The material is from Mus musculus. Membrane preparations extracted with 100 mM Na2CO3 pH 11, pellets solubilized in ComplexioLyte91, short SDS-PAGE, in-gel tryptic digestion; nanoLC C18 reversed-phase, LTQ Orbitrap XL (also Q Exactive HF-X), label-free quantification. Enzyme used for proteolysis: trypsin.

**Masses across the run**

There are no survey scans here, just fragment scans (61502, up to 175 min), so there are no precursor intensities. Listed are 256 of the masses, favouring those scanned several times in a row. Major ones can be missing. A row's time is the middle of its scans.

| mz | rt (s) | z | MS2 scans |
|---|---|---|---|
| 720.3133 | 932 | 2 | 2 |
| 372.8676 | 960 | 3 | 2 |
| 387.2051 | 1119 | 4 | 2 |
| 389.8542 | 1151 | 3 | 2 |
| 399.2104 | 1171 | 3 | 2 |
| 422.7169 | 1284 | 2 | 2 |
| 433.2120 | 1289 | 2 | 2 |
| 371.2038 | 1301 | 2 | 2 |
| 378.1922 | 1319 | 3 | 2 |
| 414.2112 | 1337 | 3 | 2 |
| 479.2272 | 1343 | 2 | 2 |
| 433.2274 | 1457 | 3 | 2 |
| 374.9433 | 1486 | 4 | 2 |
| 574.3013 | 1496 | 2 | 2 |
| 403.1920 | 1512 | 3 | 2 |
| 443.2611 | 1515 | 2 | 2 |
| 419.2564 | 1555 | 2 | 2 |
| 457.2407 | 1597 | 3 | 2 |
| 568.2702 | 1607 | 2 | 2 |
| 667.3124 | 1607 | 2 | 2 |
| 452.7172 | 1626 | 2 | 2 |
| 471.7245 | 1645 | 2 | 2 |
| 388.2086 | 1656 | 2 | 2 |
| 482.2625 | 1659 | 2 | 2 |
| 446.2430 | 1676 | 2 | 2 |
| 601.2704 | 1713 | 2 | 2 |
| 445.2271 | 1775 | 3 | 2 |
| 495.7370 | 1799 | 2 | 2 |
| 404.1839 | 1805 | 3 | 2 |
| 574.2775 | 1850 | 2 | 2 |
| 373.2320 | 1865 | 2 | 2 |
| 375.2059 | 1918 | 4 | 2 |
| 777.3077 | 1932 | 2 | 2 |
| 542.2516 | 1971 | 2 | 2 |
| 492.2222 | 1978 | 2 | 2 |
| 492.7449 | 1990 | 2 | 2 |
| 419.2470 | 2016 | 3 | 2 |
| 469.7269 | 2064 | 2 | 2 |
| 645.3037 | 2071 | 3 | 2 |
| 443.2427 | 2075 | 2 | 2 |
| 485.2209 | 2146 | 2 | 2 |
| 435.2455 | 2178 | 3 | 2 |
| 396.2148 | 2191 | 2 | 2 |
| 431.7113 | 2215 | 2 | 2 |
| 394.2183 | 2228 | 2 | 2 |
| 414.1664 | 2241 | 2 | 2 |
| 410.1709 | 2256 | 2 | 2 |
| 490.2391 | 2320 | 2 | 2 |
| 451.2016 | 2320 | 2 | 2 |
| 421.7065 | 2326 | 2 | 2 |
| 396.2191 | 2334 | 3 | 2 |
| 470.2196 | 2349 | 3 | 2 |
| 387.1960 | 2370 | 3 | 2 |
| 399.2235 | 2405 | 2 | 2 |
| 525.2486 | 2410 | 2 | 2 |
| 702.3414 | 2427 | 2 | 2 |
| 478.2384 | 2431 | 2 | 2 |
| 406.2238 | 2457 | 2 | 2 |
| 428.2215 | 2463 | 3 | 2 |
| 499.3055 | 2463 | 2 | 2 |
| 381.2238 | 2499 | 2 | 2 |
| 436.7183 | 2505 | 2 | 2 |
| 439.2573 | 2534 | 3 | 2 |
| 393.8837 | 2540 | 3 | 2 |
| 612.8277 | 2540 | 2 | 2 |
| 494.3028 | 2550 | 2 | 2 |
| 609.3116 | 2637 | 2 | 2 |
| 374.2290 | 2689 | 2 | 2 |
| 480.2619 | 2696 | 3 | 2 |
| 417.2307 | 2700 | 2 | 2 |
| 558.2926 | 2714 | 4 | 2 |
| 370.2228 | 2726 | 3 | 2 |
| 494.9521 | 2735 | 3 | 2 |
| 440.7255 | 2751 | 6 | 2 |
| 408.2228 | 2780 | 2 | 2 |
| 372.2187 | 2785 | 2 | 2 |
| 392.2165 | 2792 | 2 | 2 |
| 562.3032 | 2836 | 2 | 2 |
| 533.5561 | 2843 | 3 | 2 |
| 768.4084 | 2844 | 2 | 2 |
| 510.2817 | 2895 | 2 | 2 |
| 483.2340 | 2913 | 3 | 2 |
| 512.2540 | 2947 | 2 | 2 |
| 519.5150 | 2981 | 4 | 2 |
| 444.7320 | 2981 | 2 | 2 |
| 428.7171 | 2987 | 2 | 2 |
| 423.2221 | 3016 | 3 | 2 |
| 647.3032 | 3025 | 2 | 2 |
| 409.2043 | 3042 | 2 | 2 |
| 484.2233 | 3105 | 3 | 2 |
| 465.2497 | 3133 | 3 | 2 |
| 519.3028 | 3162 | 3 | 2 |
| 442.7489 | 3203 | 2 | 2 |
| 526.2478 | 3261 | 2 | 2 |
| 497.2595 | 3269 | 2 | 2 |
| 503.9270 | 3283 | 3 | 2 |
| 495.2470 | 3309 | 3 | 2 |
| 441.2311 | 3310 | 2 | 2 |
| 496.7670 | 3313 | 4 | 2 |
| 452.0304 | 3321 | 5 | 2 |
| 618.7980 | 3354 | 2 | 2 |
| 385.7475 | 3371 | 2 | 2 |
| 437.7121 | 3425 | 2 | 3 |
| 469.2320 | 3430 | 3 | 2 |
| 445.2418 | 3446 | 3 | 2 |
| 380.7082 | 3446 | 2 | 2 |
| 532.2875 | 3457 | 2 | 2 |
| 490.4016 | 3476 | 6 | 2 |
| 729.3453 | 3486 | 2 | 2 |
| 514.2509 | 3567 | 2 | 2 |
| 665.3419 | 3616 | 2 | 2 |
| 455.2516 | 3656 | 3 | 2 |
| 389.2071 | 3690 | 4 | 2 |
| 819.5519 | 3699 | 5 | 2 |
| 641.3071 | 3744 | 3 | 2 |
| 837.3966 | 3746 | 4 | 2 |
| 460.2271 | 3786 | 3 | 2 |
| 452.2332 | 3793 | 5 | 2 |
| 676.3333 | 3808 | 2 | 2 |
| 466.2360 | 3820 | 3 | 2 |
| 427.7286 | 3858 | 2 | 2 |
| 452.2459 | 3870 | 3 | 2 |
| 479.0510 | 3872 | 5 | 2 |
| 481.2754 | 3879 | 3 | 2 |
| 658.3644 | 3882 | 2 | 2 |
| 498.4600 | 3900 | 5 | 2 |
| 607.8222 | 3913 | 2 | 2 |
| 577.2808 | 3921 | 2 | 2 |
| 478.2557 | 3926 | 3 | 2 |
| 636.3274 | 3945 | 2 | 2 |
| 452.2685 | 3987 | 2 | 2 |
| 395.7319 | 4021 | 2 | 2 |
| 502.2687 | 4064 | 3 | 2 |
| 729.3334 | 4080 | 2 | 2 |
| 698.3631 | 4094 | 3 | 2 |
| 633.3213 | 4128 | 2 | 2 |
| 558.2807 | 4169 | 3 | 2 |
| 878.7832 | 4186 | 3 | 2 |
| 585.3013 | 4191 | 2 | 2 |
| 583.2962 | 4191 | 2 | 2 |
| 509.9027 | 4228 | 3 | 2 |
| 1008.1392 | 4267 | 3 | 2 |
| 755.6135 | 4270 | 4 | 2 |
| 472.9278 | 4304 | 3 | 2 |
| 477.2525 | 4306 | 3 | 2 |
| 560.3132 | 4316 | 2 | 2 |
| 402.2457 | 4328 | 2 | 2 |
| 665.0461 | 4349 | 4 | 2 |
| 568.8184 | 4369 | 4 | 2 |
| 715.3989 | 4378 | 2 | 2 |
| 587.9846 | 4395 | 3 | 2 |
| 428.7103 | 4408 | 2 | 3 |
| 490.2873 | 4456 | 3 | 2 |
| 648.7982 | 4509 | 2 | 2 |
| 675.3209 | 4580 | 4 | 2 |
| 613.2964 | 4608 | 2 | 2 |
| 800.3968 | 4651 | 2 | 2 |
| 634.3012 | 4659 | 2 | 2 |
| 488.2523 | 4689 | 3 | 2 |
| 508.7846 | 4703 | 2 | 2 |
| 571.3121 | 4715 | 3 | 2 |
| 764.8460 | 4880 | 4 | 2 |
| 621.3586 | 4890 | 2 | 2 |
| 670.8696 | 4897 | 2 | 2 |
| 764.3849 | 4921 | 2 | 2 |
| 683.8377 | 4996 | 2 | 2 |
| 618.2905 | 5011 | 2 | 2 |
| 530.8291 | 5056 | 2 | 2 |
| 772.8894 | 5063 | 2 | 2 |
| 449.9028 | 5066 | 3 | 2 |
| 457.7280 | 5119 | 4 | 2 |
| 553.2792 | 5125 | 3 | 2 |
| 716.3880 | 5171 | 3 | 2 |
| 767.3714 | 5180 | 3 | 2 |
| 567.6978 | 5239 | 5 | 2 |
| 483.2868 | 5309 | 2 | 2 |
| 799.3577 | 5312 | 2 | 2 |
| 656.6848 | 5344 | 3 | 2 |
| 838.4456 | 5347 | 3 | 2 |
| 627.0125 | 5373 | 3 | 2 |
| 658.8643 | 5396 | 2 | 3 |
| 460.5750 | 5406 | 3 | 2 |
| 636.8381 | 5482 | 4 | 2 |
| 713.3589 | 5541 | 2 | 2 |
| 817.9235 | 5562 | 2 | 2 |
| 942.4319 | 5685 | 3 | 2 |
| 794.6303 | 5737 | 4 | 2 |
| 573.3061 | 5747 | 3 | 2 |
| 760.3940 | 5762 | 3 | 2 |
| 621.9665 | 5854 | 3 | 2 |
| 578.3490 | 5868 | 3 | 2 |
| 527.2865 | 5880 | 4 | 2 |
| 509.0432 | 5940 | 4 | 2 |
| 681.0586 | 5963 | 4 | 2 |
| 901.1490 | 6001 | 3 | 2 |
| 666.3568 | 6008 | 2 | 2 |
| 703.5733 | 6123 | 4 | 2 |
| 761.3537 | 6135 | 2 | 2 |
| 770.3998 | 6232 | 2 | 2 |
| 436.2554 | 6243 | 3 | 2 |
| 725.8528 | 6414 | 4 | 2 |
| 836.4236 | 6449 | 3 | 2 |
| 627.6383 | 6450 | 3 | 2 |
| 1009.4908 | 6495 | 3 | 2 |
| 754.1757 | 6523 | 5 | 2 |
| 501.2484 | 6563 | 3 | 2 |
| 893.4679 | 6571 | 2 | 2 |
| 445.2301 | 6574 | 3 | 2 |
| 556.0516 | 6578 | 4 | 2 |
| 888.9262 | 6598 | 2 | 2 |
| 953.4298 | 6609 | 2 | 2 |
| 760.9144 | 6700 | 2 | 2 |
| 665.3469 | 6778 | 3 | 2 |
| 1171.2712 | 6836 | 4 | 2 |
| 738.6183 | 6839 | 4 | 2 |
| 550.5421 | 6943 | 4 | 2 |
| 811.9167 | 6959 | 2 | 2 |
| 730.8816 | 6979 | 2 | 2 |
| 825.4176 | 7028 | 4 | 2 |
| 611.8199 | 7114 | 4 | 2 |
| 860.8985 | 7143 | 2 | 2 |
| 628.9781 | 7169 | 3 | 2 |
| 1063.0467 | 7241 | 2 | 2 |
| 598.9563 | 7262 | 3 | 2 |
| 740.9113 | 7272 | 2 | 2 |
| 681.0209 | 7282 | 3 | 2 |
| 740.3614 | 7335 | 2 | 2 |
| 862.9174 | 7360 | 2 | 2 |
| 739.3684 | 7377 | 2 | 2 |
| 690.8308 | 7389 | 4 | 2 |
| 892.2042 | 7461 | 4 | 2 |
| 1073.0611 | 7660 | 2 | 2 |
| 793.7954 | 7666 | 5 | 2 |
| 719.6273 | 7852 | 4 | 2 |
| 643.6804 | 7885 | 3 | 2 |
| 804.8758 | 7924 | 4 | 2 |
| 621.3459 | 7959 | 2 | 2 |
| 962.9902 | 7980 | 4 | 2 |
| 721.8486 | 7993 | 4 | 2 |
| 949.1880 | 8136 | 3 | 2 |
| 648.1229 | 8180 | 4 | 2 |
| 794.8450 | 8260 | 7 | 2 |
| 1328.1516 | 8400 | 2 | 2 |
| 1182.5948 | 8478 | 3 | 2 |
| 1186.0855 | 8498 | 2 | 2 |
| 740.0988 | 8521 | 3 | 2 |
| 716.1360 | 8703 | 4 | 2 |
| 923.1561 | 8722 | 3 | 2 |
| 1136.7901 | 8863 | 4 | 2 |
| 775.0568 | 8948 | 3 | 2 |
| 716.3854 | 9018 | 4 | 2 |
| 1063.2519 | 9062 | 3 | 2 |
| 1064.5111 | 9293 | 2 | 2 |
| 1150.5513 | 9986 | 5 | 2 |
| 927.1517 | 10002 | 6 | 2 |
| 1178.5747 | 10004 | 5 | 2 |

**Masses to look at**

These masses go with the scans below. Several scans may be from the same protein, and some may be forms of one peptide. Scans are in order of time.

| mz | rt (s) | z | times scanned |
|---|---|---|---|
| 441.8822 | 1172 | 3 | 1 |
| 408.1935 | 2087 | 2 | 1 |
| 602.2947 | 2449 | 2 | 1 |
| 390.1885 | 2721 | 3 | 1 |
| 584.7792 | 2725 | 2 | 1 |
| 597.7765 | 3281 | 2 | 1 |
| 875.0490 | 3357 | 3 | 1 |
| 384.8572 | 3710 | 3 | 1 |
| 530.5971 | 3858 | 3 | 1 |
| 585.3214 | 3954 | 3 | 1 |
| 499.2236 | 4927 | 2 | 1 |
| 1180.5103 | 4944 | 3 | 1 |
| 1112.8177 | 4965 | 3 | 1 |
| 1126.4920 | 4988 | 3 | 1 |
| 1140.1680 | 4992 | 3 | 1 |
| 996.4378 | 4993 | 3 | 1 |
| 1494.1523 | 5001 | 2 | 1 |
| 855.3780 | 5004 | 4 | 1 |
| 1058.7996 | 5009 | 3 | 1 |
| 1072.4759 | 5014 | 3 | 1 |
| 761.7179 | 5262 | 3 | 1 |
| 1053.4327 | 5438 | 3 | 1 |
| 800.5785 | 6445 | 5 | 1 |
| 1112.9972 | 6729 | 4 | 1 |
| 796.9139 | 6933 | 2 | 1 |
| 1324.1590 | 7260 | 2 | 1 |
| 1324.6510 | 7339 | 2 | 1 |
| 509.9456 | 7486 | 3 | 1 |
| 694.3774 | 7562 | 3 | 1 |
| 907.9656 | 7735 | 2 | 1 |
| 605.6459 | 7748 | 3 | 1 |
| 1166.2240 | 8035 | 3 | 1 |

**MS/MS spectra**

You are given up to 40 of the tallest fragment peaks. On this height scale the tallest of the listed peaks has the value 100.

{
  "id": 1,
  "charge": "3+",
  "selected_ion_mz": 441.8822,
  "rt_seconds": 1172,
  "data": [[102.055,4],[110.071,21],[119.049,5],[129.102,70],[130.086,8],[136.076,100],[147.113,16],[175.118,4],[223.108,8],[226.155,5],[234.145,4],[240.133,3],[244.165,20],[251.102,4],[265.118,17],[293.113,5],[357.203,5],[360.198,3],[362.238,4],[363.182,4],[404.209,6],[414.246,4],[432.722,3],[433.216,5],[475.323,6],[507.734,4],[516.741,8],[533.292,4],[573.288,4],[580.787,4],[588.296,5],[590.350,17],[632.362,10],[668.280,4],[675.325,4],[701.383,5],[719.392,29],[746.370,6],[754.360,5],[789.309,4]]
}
Fragment assignments: imm. E 102.055, imm. H 110.071, y1-H2O 129.102, y1-NH3 130.086, imm. Y 136.076, y1 147.113, int(SY-CO) 223.108, y2-H2O 226.155, y2 244.165, int(SY) 251.102, y6²⁺ 363.182, y9-H2O²⁺ 507.734, y9²⁺ 516.741, y10²⁺ 580.787, y5 588.296
Best hit: YKGSYHTNEPK, high

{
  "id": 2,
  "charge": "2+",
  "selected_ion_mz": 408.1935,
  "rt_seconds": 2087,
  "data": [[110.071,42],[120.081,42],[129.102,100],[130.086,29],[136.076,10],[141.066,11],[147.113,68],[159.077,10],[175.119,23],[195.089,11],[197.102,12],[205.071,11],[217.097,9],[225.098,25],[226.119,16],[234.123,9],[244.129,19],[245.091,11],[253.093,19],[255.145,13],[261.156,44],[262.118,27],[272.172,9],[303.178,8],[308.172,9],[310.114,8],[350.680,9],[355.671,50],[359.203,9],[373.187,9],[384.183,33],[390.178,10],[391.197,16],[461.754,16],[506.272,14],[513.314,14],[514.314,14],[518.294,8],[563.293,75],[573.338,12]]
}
Fragment assignments: imm. H 110.071, imm. F 120.081, y1 175.119, a2 225.098, b2 253.093, y2-NH3 255.145, y2 272.172, b3 310.114, y6²⁺ 350.680, y3 359.203, y4 506.272, y5 563.293
Best hit: (+27.99)-SHGFSPR, medium; or S(+27.99)HGFSPR, very low
The peaks do not settle the modification site.

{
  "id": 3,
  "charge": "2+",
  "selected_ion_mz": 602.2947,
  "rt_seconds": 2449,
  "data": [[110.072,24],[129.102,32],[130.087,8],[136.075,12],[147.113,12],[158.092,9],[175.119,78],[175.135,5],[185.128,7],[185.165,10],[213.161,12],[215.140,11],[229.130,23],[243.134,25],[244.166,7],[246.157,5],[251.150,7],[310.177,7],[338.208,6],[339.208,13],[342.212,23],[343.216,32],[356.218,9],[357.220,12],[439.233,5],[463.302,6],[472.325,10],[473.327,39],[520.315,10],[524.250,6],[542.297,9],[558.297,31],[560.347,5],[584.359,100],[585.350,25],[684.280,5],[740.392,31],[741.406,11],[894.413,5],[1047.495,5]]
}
Fragment assignments: imm. H 110.072, a2 129.102, y1-NH3 130.087, imm. Y 136.075, y1 147.113, y2 310.177, y4 520.315, y8²⁺ 524.250, b6 684.280, b8 894.413, y8 1047.495
Best hit: GVTC(+57.02)HEPLYK, fairly high

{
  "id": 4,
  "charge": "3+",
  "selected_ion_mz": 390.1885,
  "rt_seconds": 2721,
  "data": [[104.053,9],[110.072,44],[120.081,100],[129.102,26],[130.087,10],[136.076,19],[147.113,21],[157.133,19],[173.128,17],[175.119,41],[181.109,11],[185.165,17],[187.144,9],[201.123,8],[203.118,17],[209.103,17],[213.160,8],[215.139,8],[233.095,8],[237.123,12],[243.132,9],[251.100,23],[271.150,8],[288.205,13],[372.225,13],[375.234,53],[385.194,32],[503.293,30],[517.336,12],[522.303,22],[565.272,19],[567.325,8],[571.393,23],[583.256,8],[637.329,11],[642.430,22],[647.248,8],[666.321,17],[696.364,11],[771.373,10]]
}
Fragment assignments: imm. M 104.053, imm. F 120.081, y1 175.119, b2 271.150, y2 288.205, y3 375.234, b3 385.194, y4 522.303, b5-CH4SO 583.256, y5 637.329
Best hit: RNNM(+15.99)DFSIR, high

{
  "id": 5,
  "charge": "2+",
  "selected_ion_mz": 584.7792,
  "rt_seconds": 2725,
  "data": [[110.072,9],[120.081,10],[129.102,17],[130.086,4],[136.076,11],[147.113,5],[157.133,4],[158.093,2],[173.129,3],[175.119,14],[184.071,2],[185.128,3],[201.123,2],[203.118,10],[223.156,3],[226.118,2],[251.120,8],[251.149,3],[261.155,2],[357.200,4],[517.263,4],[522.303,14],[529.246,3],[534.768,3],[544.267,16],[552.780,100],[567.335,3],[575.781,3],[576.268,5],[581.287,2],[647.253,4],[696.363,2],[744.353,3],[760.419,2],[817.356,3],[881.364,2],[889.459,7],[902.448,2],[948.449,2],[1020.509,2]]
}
Fragment assignments: imm. F 120.081, y1-NH3 158.093, y1 175.119, a3 357.200, y4 522.303, prec-CH4SO²⁺ 552.780, prec-H2O²⁺ 575.781, prec-NH3²⁺ 576.268, b5 647.253, b7-CH4SO 817.356, b7 881.364, y8-CH4SO 948.449
Best hit: RNNM(+15.99)DFSIR, fairly high

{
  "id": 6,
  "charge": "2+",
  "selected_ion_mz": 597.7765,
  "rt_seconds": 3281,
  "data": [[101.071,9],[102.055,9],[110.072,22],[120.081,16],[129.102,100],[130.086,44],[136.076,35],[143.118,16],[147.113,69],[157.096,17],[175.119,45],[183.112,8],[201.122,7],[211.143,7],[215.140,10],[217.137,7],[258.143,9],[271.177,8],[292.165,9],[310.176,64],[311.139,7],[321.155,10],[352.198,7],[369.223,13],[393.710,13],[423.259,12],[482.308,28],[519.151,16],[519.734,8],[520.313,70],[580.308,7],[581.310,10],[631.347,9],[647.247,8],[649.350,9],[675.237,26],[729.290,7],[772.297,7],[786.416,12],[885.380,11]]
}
Compared with scan 3, this peptide measures about 9.04 Da lighter. Shared peaks include scan 3's y1, y2 and y4. Shifted by that mass, divided by the ion's charge: scan 3's b6 to 675.237, b8 to 885.380, y8²⁺ to 519.734.
Fragment assignments: imm. E 102.055, imm. H 110.072, a2 129.102, y1-NH3 130.086, imm. Y 136.076, y1 147.113, b2 157.096, int(VT-H2O) 183.112, int(VT) 201.122, int(PL) 211.143, b3 258.143, y2-H2O 292.165, y2 310.176, y6²⁺ 393.710, y3 423.259, int(TC(+47.98)HE) 519.151, y8²⁺ 519.734, y4 520.313, y5-H2O 631.347, a6 647.247, y5 649.350, b6 675.237, b7 772.297, y6 786.416, b8 885.380
Best hit: GVTC(+47.98)HEPLYK, fairly high

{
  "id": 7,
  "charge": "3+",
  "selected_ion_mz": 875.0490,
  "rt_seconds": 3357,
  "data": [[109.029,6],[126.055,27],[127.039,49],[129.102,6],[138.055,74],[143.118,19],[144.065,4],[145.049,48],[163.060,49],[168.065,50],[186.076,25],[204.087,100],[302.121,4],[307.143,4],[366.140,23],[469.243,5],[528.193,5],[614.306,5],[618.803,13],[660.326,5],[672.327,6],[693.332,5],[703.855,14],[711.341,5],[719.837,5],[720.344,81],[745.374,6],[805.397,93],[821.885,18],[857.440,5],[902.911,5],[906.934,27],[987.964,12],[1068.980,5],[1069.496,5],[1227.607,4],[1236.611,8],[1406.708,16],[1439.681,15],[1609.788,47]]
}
Fragment assignments: none
Best hit: no reliable match

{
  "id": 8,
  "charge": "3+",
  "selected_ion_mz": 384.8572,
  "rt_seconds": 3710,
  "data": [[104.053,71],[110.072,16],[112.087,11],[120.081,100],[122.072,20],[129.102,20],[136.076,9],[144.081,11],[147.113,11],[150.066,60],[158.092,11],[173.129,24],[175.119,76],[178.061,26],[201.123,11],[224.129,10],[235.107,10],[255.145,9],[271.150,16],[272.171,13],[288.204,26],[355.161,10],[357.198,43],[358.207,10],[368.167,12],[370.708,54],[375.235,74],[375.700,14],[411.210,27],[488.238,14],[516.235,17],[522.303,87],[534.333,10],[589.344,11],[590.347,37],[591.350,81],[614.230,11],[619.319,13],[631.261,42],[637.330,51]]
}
Relative to scan 4, the neutral mass is about 15.99 Da lighter. The peaks in common include scan 4's b2, y1, y2, y3, y4 and y5.
Fragment assignments: imm. M 104.053, imm. R-NH3 112.087, imm. F 120.081, y1-NH3 158.092, int(SI-CO) 173.129, y1 175.119, int(SI) 201.123, int(FS) 235.107, b2 271.150, y2 288.204, a3 357.198, y3-NH3 358.207, b3-NH3 368.167, y3 375.235, a4 488.238, b4 516.235, y4 522.303, b5-NH3 614.230, y5-H2O 619.319, b5 631.261, y5 637.330
Best hit: RNNMDFSIR, high

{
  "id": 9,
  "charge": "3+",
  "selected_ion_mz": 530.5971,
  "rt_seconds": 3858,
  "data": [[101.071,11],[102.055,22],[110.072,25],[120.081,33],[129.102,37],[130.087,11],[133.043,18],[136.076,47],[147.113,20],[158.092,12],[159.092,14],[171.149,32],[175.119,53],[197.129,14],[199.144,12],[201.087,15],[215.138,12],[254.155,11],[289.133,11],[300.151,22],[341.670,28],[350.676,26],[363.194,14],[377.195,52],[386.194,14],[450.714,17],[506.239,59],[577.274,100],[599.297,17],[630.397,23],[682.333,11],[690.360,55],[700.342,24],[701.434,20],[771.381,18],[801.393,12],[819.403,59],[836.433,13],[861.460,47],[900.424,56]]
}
Fragment assignments: imm. E 102.055, y1-NH3 158.092, y1 175.119, int(AE) 201.087, y2-NH3 289.133, b5²⁺ 300.151, b6-H2O²⁺ 341.670, b6²⁺ 350.676, y3 377.195, b7²⁺ 386.194, b8²⁺ 450.714, y4 506.239, y5 577.274, b5 599.297, b6-H2O 682.333, y6 690.360, b6 700.342, b7 771.381, y7-H2O 801.393, y7 819.403, b8 900.424
Best hit: TPRPM(+15.99)TAELAEAMR, high

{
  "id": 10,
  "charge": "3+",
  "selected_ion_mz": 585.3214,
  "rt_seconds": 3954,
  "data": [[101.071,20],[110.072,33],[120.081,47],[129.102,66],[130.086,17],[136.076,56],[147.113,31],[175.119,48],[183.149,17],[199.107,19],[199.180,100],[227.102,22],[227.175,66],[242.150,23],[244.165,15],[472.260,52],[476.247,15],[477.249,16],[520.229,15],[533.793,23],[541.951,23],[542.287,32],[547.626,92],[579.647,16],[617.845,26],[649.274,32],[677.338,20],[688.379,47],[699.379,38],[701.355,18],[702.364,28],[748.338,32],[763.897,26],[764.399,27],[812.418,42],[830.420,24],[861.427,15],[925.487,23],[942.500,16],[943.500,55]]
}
Fragment assignments: imm. Y 136.076, y1 175.119, a2 183.149, y12³⁺ 472.260, b9²⁺ 533.793, y14³⁺ 547.626, prec-NH3³⁺ 579.647, y11-NH3²⁺ 617.845, y6 688.379, y12-NH3²⁺ 699.379, y13-NH3²⁺ 763.897, y13-NH3²⁺ M+1 764.399, y14-NH3²⁺ 812.418
Best hit: LPEYPRPGRPVPGYR, low

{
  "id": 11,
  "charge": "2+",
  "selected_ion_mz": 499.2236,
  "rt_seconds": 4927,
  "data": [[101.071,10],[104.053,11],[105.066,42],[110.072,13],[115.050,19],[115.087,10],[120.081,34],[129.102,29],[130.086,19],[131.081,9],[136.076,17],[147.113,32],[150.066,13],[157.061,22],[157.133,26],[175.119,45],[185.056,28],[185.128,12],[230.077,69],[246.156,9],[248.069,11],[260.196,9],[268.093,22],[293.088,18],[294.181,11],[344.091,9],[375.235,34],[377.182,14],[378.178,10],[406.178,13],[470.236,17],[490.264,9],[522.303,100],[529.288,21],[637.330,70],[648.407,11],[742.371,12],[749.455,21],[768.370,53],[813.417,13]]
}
Compared with scan 8, the neutral mass is about 155.12 Da lighter. The peaks in common include that scan's y1, y3, y4 and y5.
Fragment assignments: imm. M 104.053, imm. F 120.081, y1 175.119, b2 230.077, b3-NH3 344.091, y3 375.235, y4 522.303, y5 637.330, y6 768.370
Best hit: NN(+0.98)MDFSIR, low; or N(+0.98)NMDFSIR, low
The peaks do not settle the modification site.

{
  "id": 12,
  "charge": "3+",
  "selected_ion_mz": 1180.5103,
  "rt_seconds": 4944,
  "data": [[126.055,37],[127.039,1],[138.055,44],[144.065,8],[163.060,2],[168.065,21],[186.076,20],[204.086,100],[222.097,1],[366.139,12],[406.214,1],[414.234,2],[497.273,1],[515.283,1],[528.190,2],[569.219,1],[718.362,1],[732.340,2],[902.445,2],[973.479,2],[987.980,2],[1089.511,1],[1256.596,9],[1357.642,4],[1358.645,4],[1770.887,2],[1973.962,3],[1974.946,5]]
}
Fragment assignments: HexNAc fragment 138.055, HexNAc fragment 144.065, HexNAc-2H2O 168.065, HexNAc-H2O 186.076, HexNAc 204.086, HexHexNAc 366.139, y3 406.214, b4 414.234, b5-H2O 497.273, b5 515.283, Hex2HexNAc 528.190, y5 732.340, y7 902.445, y8 973.479, y11 1256.596, y12 1357.642, y12 M+1 1358.645, Y0 1770.887, Y1 1973.962
Best hit: ISNVTPADAGIYYC(+57.02)VK carrying about 1769 Da of N-glycan of unsettled composition, fairly high

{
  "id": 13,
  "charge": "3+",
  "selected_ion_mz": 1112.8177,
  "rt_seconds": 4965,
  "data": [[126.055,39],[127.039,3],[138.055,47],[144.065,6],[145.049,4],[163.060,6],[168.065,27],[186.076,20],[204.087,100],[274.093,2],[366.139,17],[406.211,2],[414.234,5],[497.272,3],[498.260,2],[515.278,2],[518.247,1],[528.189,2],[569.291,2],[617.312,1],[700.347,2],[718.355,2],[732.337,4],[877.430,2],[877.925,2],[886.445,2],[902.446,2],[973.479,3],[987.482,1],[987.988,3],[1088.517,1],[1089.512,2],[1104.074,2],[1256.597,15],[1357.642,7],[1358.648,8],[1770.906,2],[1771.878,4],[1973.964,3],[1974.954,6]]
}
Fragment assignments: none
Best hit: not identified

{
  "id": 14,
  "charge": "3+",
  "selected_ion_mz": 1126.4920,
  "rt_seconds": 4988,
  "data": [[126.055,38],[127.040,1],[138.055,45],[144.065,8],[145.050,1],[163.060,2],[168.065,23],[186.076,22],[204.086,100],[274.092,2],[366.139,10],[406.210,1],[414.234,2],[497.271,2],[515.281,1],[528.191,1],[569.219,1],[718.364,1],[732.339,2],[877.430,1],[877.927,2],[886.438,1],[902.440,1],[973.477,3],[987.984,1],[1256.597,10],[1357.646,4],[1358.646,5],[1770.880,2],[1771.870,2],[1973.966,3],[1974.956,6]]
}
Fragment assignments: HexNAc fragment 138.055, HexNAc fragment 144.065, HexNAc-2H2O 168.065, HexNAc-H2O 186.076, HexNAc 204.086, HexHexNAc 366.139, y3 406.210, b4 414.234, b5-H2O 497.271, b5 515.281, Hex2HexNAc 528.191, y5 732.339, y7 902.440, y8 973.477, y11 1256.597, y12 1357.646, y12 M+1 1358.646, Y0 1770.880, Y0 M+1 1771.870, Y1 1973.966, Y1 M+1 1974.956
Best hit: ISNVTPADAGIYYC(+57.02)VK with an N-glycan of about 1607 Da, composition not settled, fairly high

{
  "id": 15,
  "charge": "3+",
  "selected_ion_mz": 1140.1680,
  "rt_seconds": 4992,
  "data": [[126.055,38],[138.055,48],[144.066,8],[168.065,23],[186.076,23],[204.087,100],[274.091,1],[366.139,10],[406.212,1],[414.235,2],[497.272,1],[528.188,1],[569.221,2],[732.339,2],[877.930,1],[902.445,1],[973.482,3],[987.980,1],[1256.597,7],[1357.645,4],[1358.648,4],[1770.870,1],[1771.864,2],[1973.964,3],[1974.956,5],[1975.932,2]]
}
Fragment assignments: HexNAc fragment 138.055, HexNAc fragment 144.066, HexNAc-2H2O 168.065, HexNAc-H2O 186.076, HexNAc 204.087, HexHexNAc 366.139, y3 406.212, b4 414.235, b5-H2O 497.272, Hex2HexNAc 528.188, y5 732.339, y7 902.445, y8 973.482, y11 1256.597, y12 1357.645, y12 M+1 1358.648, Y0 1770.870, Y0 M+1 1771.864, Y1 1973.964, Y1 M+1 1974.956
Best hit: ISNVTPADAGIYYC(+57.02)VK with an N-glycan of about 1648 Da, composition not settled, fairly high

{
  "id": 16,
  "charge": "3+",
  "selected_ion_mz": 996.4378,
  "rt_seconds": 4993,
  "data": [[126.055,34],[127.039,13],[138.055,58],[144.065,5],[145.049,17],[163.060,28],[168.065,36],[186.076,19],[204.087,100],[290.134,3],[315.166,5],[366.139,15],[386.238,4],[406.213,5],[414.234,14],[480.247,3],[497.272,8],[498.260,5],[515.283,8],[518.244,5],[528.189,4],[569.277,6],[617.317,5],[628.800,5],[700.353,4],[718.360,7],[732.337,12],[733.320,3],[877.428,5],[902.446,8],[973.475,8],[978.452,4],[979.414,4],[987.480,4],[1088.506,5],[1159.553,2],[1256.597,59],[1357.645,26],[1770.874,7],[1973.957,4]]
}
Fragment assignments: HexNAc fragment 138.055, HexNAc fragment 144.065, HexNAc-2H2O 168.065, HexNAc-H2O 186.076, HexNAc 204.087, b3 315.166, HexHexNAc 366.139, a4 386.238, y3 406.213, b4 414.234, b5-H2O 497.272, b5-NH3 498.260, b5 515.283, Hex2HexNAc 528.189, y4 569.277, y11²⁺ 628.800, y5 732.337, y7 902.446, y8 973.475, Y1²⁺ 987.480, y9 1088.506, y10 1159.553, y11 1256.597, y12 1357.645, Y0 1770.874, Y1 1973.957
Best hit: ISN(+1216.42)VTPADAGIYYC(+57.02)VK, fairly high

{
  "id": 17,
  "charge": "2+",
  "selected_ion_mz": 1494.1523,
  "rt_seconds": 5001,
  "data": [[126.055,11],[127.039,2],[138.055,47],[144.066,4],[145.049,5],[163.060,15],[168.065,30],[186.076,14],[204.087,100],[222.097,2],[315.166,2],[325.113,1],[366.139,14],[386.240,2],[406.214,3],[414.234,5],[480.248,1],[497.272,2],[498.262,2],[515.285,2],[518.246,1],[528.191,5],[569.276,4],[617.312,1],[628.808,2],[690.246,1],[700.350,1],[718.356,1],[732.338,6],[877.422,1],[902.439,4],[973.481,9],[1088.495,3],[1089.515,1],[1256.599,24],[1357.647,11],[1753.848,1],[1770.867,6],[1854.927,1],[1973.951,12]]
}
Fragment assignments: HexNAc fragment 138.055, HexNAc fragment 144.066, HexNAc-2H2O 168.065, HexNAc-H2O 186.076, HexNAc 204.087, b3 315.166, HexHexNAc 366.139, a4 386.240, y3 406.214, b4 414.234, b5-H2O 497.272, b5-NH3 498.262, b5 515.285, Hex2HexNAc 528.191, y4 569.276, y11²⁺ 628.808, y5 732.338, y7 902.439, y8 973.481, y11 1256.599, y12 1357.647, Y0 1770.867, Y1 1973.951
Best hit: ISN(+1216.42)VTPADAGIYYC(+57.02)VK, fairly high

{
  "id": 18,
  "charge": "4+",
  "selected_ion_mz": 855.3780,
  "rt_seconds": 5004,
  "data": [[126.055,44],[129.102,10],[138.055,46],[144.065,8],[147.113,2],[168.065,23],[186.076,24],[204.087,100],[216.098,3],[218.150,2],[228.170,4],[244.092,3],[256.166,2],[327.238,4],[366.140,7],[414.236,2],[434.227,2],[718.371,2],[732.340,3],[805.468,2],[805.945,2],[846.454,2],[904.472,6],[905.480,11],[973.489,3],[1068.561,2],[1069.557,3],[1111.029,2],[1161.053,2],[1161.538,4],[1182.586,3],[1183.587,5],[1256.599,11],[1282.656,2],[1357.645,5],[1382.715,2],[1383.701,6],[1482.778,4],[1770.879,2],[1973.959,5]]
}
Fragment assignments: y1-H2O 129.102, HexNAc fragment 138.055, HexNAc fragment 144.065, y1 147.113, HexNAc-2H2O 168.065, HexNAc-H2O 186.076, HexNAc 204.087, y2-H2O 228.170, int(DAG) 244.092, HexHexNAc 366.140, b4 414.236, y5 732.340, y8 973.489, y11 1256.599, y12 1357.645, Y0 1770.879, Y1 1973.959
Best hit: ISNVTPADAGIYYC(+57.02)VK with an N-glycan of about 1648 Da, composition not settled, fairly high

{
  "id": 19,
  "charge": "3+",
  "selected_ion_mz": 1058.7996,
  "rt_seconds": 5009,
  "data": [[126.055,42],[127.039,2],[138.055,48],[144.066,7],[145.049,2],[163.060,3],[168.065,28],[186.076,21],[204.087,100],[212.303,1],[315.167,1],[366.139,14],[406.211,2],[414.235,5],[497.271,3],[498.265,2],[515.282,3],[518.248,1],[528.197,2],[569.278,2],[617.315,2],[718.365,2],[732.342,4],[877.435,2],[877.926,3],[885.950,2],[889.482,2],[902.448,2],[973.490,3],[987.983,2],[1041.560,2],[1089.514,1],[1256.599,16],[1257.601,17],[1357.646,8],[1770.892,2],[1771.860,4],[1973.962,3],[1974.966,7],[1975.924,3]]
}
Fragment assignments: HexNAc fragment 138.055, HexNAc fragment 144.066, HexNAc-2H2O 168.065, HexNAc-H2O 186.076, HexNAc 204.087, b3 315.167, HexHexNAc 366.139, y3 406.211, b4 414.235, b5-H2O 497.271, b5 515.282, Hex2HexNAc 528.197, y4 569.278, y5 732.342, Y0²⁺ 885.950, y7 902.448, y8 973.490, y11 1256.599, y11 M+1 1257.601, y12 1357.646, Y0 1770.892, Y1 1973.962, Y1 M+1 1974.966
Best hit: ISNVTPADAGIYYC(+57.02)VK plus an N-glycan near 1404 Da; its composition is open, fairly high

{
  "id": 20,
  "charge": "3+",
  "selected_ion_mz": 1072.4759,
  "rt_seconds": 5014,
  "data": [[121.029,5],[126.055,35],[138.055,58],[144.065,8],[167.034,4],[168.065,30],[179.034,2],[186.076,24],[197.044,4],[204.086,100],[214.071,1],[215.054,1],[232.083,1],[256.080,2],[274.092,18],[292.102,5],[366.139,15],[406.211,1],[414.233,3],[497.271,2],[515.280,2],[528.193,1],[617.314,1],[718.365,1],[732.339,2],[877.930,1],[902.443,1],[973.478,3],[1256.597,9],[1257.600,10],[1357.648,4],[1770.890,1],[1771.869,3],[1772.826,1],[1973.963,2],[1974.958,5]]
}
Fragment assignments: none
Best hit: no confident match

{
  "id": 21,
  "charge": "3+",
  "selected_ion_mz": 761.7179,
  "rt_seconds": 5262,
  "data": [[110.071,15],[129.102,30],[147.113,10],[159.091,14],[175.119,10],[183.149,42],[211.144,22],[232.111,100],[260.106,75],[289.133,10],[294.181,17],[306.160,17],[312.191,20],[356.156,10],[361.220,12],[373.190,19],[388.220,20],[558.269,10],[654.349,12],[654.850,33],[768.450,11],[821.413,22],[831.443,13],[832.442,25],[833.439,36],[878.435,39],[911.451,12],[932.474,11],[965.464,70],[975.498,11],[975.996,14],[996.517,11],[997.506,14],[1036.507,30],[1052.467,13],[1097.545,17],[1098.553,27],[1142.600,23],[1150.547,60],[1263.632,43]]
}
Fragment assignments: imm. H 110.071, y1-H2O 129.102, y1 147.113, imm. W 159.091, a2 306.160, y4 388.220, y17²⁺ 911.451, y9 932.474, y18²⁺ 975.498, y18²⁺ M+1 975.996, y11 1142.600
Best hit: WFKDGQELHPLETTVNPSGK, fairly high

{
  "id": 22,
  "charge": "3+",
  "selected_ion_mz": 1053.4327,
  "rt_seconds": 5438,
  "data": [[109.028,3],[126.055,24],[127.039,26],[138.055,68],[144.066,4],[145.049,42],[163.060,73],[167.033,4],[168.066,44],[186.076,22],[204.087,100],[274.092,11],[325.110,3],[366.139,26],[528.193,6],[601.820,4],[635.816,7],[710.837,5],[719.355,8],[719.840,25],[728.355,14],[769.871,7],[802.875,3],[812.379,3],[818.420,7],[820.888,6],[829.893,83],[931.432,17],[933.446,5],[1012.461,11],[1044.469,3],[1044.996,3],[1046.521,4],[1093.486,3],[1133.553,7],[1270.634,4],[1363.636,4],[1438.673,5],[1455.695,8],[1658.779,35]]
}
Fragment assignments: HexNAc fragment 138.055, HexNAc fragment 144.066, HexNAc-2H2O 168.066, HexNAc-H2O 186.076, HexNAc 204.087, HexHexNAc 366.139, Hex2HexNAc 528.193, y10²⁺ 635.816, y5 719.355, Y0²⁺ 728.355, y6 818.420, Y1²⁺ 829.893, Y2²⁺ 931.432, y7 933.446, Y3²⁺ 1012.461, y8 1046.521, Y4²⁺ 1093.486, y9 1133.553, y10 1270.634, Y0 1455.695, Y1 1658.779
Best hit: ANHSLDVSFYFR, glycosylated (about 1703 Da of glycan, composition uncertain), fairly high

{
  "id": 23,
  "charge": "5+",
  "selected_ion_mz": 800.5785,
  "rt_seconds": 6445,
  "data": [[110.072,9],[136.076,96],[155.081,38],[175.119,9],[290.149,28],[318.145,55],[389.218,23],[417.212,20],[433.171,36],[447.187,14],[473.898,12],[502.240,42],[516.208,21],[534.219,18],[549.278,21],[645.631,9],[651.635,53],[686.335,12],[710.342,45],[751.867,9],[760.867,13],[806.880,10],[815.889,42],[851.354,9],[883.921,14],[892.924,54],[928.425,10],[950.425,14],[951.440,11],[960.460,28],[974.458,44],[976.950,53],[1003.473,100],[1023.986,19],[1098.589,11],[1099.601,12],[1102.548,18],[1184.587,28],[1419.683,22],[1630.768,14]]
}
Fragment assignments: imm. H 110.072, imm. Y 136.076, int(PG) 155.081, y1 175.119, int(PGY) 318.145, int(VPGY) 417.212, int(PGYD) 433.171, int(PGYE) 447.187, y13³⁺ 473.898, y9²⁺ 502.240, int(PGYDT) 534.219, y5 549.278, y18³⁺ 651.635, y6 686.335, y13²⁺ 710.342, y14-H2O²⁺ 751.867, y14²⁺ 760.867, b14-H2O²⁺ 806.880, b14²⁺ 815.889, b16-H2O²⁺ 883.921, b16²⁺ 892.924, y17²⁺ 928.425, b17²⁺ 974.458, y18²⁺ 976.950, y9 1003.473, b18²⁺ 1023.986, y10 1102.548, b10 1184.587, y13 1419.683, b14 1630.768
Best hit: EFSHMLSRPVPGYEPGYVPGYDTPGYVPGYHGPGYR, fairly high

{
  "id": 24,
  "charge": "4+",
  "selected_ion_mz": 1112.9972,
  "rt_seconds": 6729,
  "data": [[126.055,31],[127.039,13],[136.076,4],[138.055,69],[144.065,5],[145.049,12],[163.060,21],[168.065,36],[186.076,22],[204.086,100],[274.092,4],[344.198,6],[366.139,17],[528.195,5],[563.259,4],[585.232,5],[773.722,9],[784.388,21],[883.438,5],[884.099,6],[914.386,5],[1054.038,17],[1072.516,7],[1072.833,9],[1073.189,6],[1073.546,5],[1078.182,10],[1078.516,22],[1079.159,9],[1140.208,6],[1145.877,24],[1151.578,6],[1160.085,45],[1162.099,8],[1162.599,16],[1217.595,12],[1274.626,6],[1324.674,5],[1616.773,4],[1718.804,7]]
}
Fragment assignments: imm. Y 136.076, HexNAc fragment 138.055, HexNAc fragment 144.065, HexNAc-2H2O 168.065, HexNAc-H2O 186.076, HexNAc 204.086, y5²⁺ 344.198, HexHexNAc 366.139, Hex2HexNAc 528.195, y8²⁺ 563.259, b5 585.232, y20³⁺ 773.722, y12²⁺ 784.388, y23³⁺ 883.438, b8 914.386, y18²⁺ 1054.038, Y0³⁺ 1078.182, Y0³⁺ M+1 1078.516, Y1³⁺ 1145.877, y20-NH3²⁺ 1151.578, y20²⁺ 1160.085, y21²⁺ 1217.595, y23²⁺ 1324.674, Y0²⁺ 1616.773
Best hit: YSGNYTIDPDGSGPLKPFVVYC(+57.02)DIRENR carrying about 1216 Da of N-glycan of unsettled composition, fairly high

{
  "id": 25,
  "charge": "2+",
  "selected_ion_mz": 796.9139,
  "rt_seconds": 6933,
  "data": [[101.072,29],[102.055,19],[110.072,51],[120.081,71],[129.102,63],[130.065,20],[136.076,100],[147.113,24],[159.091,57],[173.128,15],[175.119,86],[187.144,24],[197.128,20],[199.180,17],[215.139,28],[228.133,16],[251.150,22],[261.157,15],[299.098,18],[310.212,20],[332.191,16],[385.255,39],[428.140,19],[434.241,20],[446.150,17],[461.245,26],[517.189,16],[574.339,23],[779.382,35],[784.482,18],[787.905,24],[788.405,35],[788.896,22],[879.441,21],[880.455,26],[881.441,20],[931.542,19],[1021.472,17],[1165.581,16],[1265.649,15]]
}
Fragment assignments: imm. Q 101.072, imm. E 102.055, imm. F 120.081, y1 175.119, b3-H2O 299.098, y3 385.255, b4-H2O 428.140, b4 446.150, b5 517.189, y9²⁺ 574.339, y6-NH3 784.482, prec-H2O²⁺ 787.905, prec-NH3²⁺ 788.405, y7-NH3 931.542
Best hit: (+27.99)-SNSEAQFFLRPLR, low

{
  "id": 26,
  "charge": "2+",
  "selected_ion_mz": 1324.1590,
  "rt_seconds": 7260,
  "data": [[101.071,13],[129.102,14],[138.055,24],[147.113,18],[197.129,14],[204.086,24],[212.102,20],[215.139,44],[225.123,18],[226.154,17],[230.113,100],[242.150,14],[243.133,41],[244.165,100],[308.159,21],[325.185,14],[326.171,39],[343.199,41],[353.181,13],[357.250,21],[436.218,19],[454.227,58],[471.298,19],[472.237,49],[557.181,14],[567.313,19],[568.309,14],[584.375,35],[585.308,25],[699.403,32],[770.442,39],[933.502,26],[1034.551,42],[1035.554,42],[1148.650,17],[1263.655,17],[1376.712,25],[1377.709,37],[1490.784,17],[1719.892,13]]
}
Fragment assignments: imm. Q 101.071, y1-H2O 129.102, y1 147.113, int(TQ-H2O) 212.102, a2 215.139, b2-H2O 225.123, y2-H2O 226.154, int(TQ) 230.113, int(QI) 242.150, b2 243.133, y2 244.165, int(NLP) 325.185, b3-H2O 326.171, int(ITQ) 343.199, y3 357.250, b4-H2O 454.227, b4 472.237, b5-H2O 567.313, y5 584.375, y6 699.403, y7 770.442, y8 933.502, y9 1034.551, y9 M+1 1035.554, y12 1376.712, y12 M+1 1377.709
Best hit: EITQIQDTNDINDITYADLNLPK, high

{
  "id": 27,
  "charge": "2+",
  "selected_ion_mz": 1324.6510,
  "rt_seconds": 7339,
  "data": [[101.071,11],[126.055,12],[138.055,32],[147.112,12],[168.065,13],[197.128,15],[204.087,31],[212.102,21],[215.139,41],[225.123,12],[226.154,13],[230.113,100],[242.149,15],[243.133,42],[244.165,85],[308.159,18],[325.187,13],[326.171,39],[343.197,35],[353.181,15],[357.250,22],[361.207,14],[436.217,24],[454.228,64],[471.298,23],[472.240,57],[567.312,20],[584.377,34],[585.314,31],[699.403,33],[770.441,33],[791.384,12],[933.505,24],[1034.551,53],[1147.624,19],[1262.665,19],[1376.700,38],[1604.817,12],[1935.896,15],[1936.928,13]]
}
Relative to scan 26, the neutral mass is about 0.98 Da heavier. The peaks in common include that scan's y2, y3, y5, y6, y7, y8, y9 and y12.
Fragment assignments: imm. Q 101.071, y1 147.112, int(TQ-H2O) 212.102, a2 215.139, b2-H2O 225.123, y2-H2O 226.154, int(TQ) 230.113, int(QI) 242.149, b2 243.133, y2 244.165, int(NLP) 325.187, b3-H2O 326.171, int(ITQ) 343.197, y3 357.250, b4-H2O 454.228, y4 471.298, b4 472.240, b5-H2O 567.312, y5 584.377, b5 585.314, y6 699.403, y7 770.441, y8 933.505, y9 1034.551, y10 1147.624, y11 1262.665, y12 1376.700, y14 1604.817, y17 1935.896
Best hit: EITQIQDTN(+0.98)DINDITYADLNLPK, fairly high

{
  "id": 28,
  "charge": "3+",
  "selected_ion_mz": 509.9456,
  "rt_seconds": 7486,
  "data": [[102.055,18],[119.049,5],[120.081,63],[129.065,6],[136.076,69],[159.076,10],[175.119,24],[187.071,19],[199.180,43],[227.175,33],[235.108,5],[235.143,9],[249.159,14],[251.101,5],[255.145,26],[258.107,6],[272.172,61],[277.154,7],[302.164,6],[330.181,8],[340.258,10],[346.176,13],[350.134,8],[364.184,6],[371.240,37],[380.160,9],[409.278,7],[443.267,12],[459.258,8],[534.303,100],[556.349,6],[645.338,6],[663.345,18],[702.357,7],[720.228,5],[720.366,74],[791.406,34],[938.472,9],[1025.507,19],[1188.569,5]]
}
Fragment assignments: imm. E 102.055, imm. F 120.081, int(AG) 129.065, imm. Y 136.076, int(GE-CO) 159.076, y1 175.119, int(GE) 187.071, a2 199.180, b2 227.175, int(SF) 235.108, int(IY-CO) 249.159, int(YS) 251.101, y2-NH3 255.145, int(AGE) 258.107, y2 272.172, int(IY) 277.154, b3 340.258, int(IYS-H2O) 346.176, int(GEY) 350.134, int(IYS) 364.184, y3 371.240, y4 534.303, y5-H2O 645.338, y5 663.345, y6-H2O 702.357, y6 720.366, y7 791.406, y8 938.472, y9 1025.507, y10 1188.569
Best hit: LLIYSFAGEYVPR, high

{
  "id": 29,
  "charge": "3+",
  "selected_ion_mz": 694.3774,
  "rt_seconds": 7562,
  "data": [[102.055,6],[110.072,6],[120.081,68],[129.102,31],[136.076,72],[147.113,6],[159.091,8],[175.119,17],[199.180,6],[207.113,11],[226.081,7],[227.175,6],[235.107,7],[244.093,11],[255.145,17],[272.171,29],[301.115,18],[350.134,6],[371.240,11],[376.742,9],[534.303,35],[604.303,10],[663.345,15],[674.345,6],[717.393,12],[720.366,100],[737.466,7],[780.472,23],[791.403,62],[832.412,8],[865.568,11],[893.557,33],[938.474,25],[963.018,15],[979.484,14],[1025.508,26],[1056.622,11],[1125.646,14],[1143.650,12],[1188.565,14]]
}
Against scan 28, the neutral mass is about 553.30 Da heavier. Shared peaks include scan 28's y3, y4, y5, y6, y7, y8, y9 and y10. Moved by the same mass: scan 28's b2 to 780.472 (b8 here), b3 to 893.557 (b9 here).
Fragment assignments: imm. E 102.055, imm. F 120.081, a2 129.102, imm. Y 136.076, y1 175.119, int(LL-CO) 199.180, int(SF-CO) 207.113, int(LL) 227.175, int(SF) 235.107, y2-NH3 255.145, y2 272.171, int(GEY) 350.134, y3 371.240, y4 534.303, y5 663.345, y6 720.366, b8 780.472, y7 791.403, b9 893.557, y8 938.474, y17²⁺ 963.018, y9 1025.508, b10 1056.622, b11-H2O 1125.646, b11 1143.650, y10 1188.565
Best hit: GVGPSRLLIYSFAGEYVPR, high

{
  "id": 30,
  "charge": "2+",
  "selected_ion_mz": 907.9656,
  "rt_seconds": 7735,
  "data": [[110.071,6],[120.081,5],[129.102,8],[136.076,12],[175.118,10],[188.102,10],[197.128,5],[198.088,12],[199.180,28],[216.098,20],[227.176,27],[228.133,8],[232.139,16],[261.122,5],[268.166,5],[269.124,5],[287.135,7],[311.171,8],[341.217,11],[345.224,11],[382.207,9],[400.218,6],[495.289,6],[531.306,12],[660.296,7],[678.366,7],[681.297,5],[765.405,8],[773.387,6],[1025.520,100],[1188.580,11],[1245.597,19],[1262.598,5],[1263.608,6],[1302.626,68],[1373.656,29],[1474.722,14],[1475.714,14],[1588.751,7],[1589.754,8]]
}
Fragment assignments: imm. F 120.081, imm. Y 136.076, y1 175.118, int(NT-CO) 188.102, int(NT-H2O) 198.088, a2 199.180, int(NT) 216.098, b2 227.176, int(LN) 228.133, y2 232.139, int(YP) 261.122, int(NTA-H2O) 269.124, int(NTA) 287.135, b3 341.217, y3 345.224, int(LNTA) 400.218, b5-H2O 495.289, y4 531.306, y5 678.366, int(PYSFW) 681.297, y6 765.405, b8-NH3 773.387, y8 1025.520, y9 1188.580, y10 1245.597, y11 1302.626, y12 1373.656, y13 1474.722, y13 M+1 1475.714, y14 1588.751, y14 M+1 1589.754
Best hit: LLNTAGGYPYSFWIGR, high

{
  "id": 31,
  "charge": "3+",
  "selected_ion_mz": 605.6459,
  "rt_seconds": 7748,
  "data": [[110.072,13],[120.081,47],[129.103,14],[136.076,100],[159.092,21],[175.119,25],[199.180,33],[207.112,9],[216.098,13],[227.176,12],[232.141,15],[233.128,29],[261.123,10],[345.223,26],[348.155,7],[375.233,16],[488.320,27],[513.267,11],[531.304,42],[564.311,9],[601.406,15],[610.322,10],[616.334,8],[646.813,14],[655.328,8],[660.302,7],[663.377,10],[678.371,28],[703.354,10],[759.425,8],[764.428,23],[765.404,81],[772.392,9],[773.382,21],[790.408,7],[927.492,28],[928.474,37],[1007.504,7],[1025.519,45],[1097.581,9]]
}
Same neutral mass as scan 30, at another charge and at about the same time. The peaks in common include scan 30's b2, y1, y2, y3, y4, y5, y6 and y8.
Fragment assignments: imm. F 120.081, imm. Y 136.076, imm. W 159.092, y1 175.119, a2 199.180, int(NT) 216.098, b2 227.176, y2 232.141, int(YP-CO) 233.128, int(YP) 261.123, y3 345.223, int(PYS) 348.155, y8²⁺ 513.267, y4 531.304, b7-NH3 610.322, y5 678.371, y6 765.404, b8-H2O 772.392, b8-NH3 773.382, b8 790.408, y7 928.474, y8-H2O 1007.504, y8 1025.519
Best hit: LLNTAGGYPYSFWIGR, high

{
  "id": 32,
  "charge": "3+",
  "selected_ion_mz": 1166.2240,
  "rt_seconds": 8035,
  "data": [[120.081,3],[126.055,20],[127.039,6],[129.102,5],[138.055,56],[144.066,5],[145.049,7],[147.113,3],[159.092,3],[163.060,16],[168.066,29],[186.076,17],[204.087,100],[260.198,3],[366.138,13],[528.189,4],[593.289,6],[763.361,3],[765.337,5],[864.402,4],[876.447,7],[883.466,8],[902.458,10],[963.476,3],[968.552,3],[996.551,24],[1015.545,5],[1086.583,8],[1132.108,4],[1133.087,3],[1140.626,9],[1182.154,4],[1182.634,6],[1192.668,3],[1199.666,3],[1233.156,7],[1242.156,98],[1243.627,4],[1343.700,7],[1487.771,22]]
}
Fragment assignments: none
Best hit: no reliable match

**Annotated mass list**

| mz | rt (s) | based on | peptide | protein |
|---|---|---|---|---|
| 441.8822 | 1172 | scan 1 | YKGSYHTNEPK | Cntnap1 |
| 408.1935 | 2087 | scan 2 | (+27.99)-SHGFSPR (site uncertain) | Sirpa (or a close relative) |
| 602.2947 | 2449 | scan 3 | GVTC(+57.02)HEPLYK | Cntnap1 |
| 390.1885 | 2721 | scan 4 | RNNM(+15.99)DFSIR | Sirpa |
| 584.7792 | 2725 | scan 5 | RNNM(+15.99)DFSIR | Sirpa |
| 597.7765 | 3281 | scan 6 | GVTC(+47.98)HEPLYK | Cntnap1 |
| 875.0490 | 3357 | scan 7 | unknown | - |
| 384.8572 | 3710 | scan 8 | RNNMDFSIR | Sirpa |
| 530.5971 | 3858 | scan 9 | TPRPM(+15.99)TAELAEAMR | Cntnap1 |
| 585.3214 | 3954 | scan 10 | LPEYPRPGRPVPGYR (uncertain) | Cntnap1, if the peptide is right |
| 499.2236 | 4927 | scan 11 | NN(+0.98)MDFSIR (site uncertain) | Sirpa |
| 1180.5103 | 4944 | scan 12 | ISNVTPADAGIYYC(+57.02)VK with an N-glycan of about 1769 Da, composition not settled | Sirpa |
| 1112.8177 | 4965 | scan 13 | unknown | - |
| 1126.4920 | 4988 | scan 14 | ISNVTPADAGIYYC(+57.02)VK carrying about 1607 Da of N-glycan of unsettled composition | Sirpa |
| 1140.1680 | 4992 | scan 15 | ISNVTPADAGIYYC(+57.02)VK carrying about 1648 Da of N-glycan of unsettled composition | Sirpa |
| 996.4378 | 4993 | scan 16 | ISN(+1216.42)VTPADAGIYYC(+57.02)VK | Sirpa |
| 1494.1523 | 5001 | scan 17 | ISN(+1216.42)VTPADAGIYYC(+57.02)VK | Sirpa |
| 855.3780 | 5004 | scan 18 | ISNVTPADAGIYYC(+57.02)VK carrying about 1648 Da of N-glycan of unsettled composition | Sirpa |
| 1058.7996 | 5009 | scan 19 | ISNVTPADAGIYYC(+57.02)VK with an N-glycan of about 1404 Da, composition not settled | Sirpa |
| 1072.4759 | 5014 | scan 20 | unknown | - |
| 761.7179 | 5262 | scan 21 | WFKDGQELHPLETTVNPSGK | Sirpa |
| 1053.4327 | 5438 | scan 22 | ANHSLDVSFYFR, glycosylated (about 1703 Da of glycan, composition uncertain) | Cntnap1 |
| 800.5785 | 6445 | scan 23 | EFSHMLSRPVPGYEPGYVPGYDTPGYVPGYHGPGYR | Cntnap1 |
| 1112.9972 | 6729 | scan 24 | YSGNYTIDPDGSGPLKPFVVYC(+57.02)DIRENR, glycosylated (about 1216 Da of glycan, composition uncertain) | Cntnap1 |
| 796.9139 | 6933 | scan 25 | (+27.99)-SNSEAQFFLRPLR (only a guess) | Cntnap1, if the peptide is right |
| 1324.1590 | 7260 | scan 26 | EITQIQDTNDINDITYADLNLPK | a variant or close relative of Sirpa |
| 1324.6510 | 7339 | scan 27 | EITQIQDTN(+0.98)DINDITYADLNLPK | a variant or close relative of Sirpa |
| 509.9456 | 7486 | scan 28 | LLIYSFAGEYVPR | Sirpa |
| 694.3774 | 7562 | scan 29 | GVGPSRLLIYSFAGEYVPR | Sirpa |
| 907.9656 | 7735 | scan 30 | LLNTAGGYPYSFWIGR | Cntnap1 |
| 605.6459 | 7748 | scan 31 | LLNTAGGYPYSFWIGR | Cntnap1 |
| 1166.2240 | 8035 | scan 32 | unknown | - |

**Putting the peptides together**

- Scans 1, 3, 6, 9, 22, 23, 24, 30 and 31: 7 peptides of Contactin-associated protein 1 (Cntnap1, O54991). These scans cover residues 574-583, 595-622, 683-698, 804-815, 1024-1059, 1228-1241 and 1312-1322 of its 1385 residues. Scans 10 and 25 may belong here too.
- Scans 2, 4, 5, 8, 11, 12, 14, 15, 16, 17, 18, 19, 21, 26, 27, 28 and 29: 8 peptides of Tyrosine-protein phosphatase non-receptor type substrate 1 (Sirpa, P97797) or of its close relatives.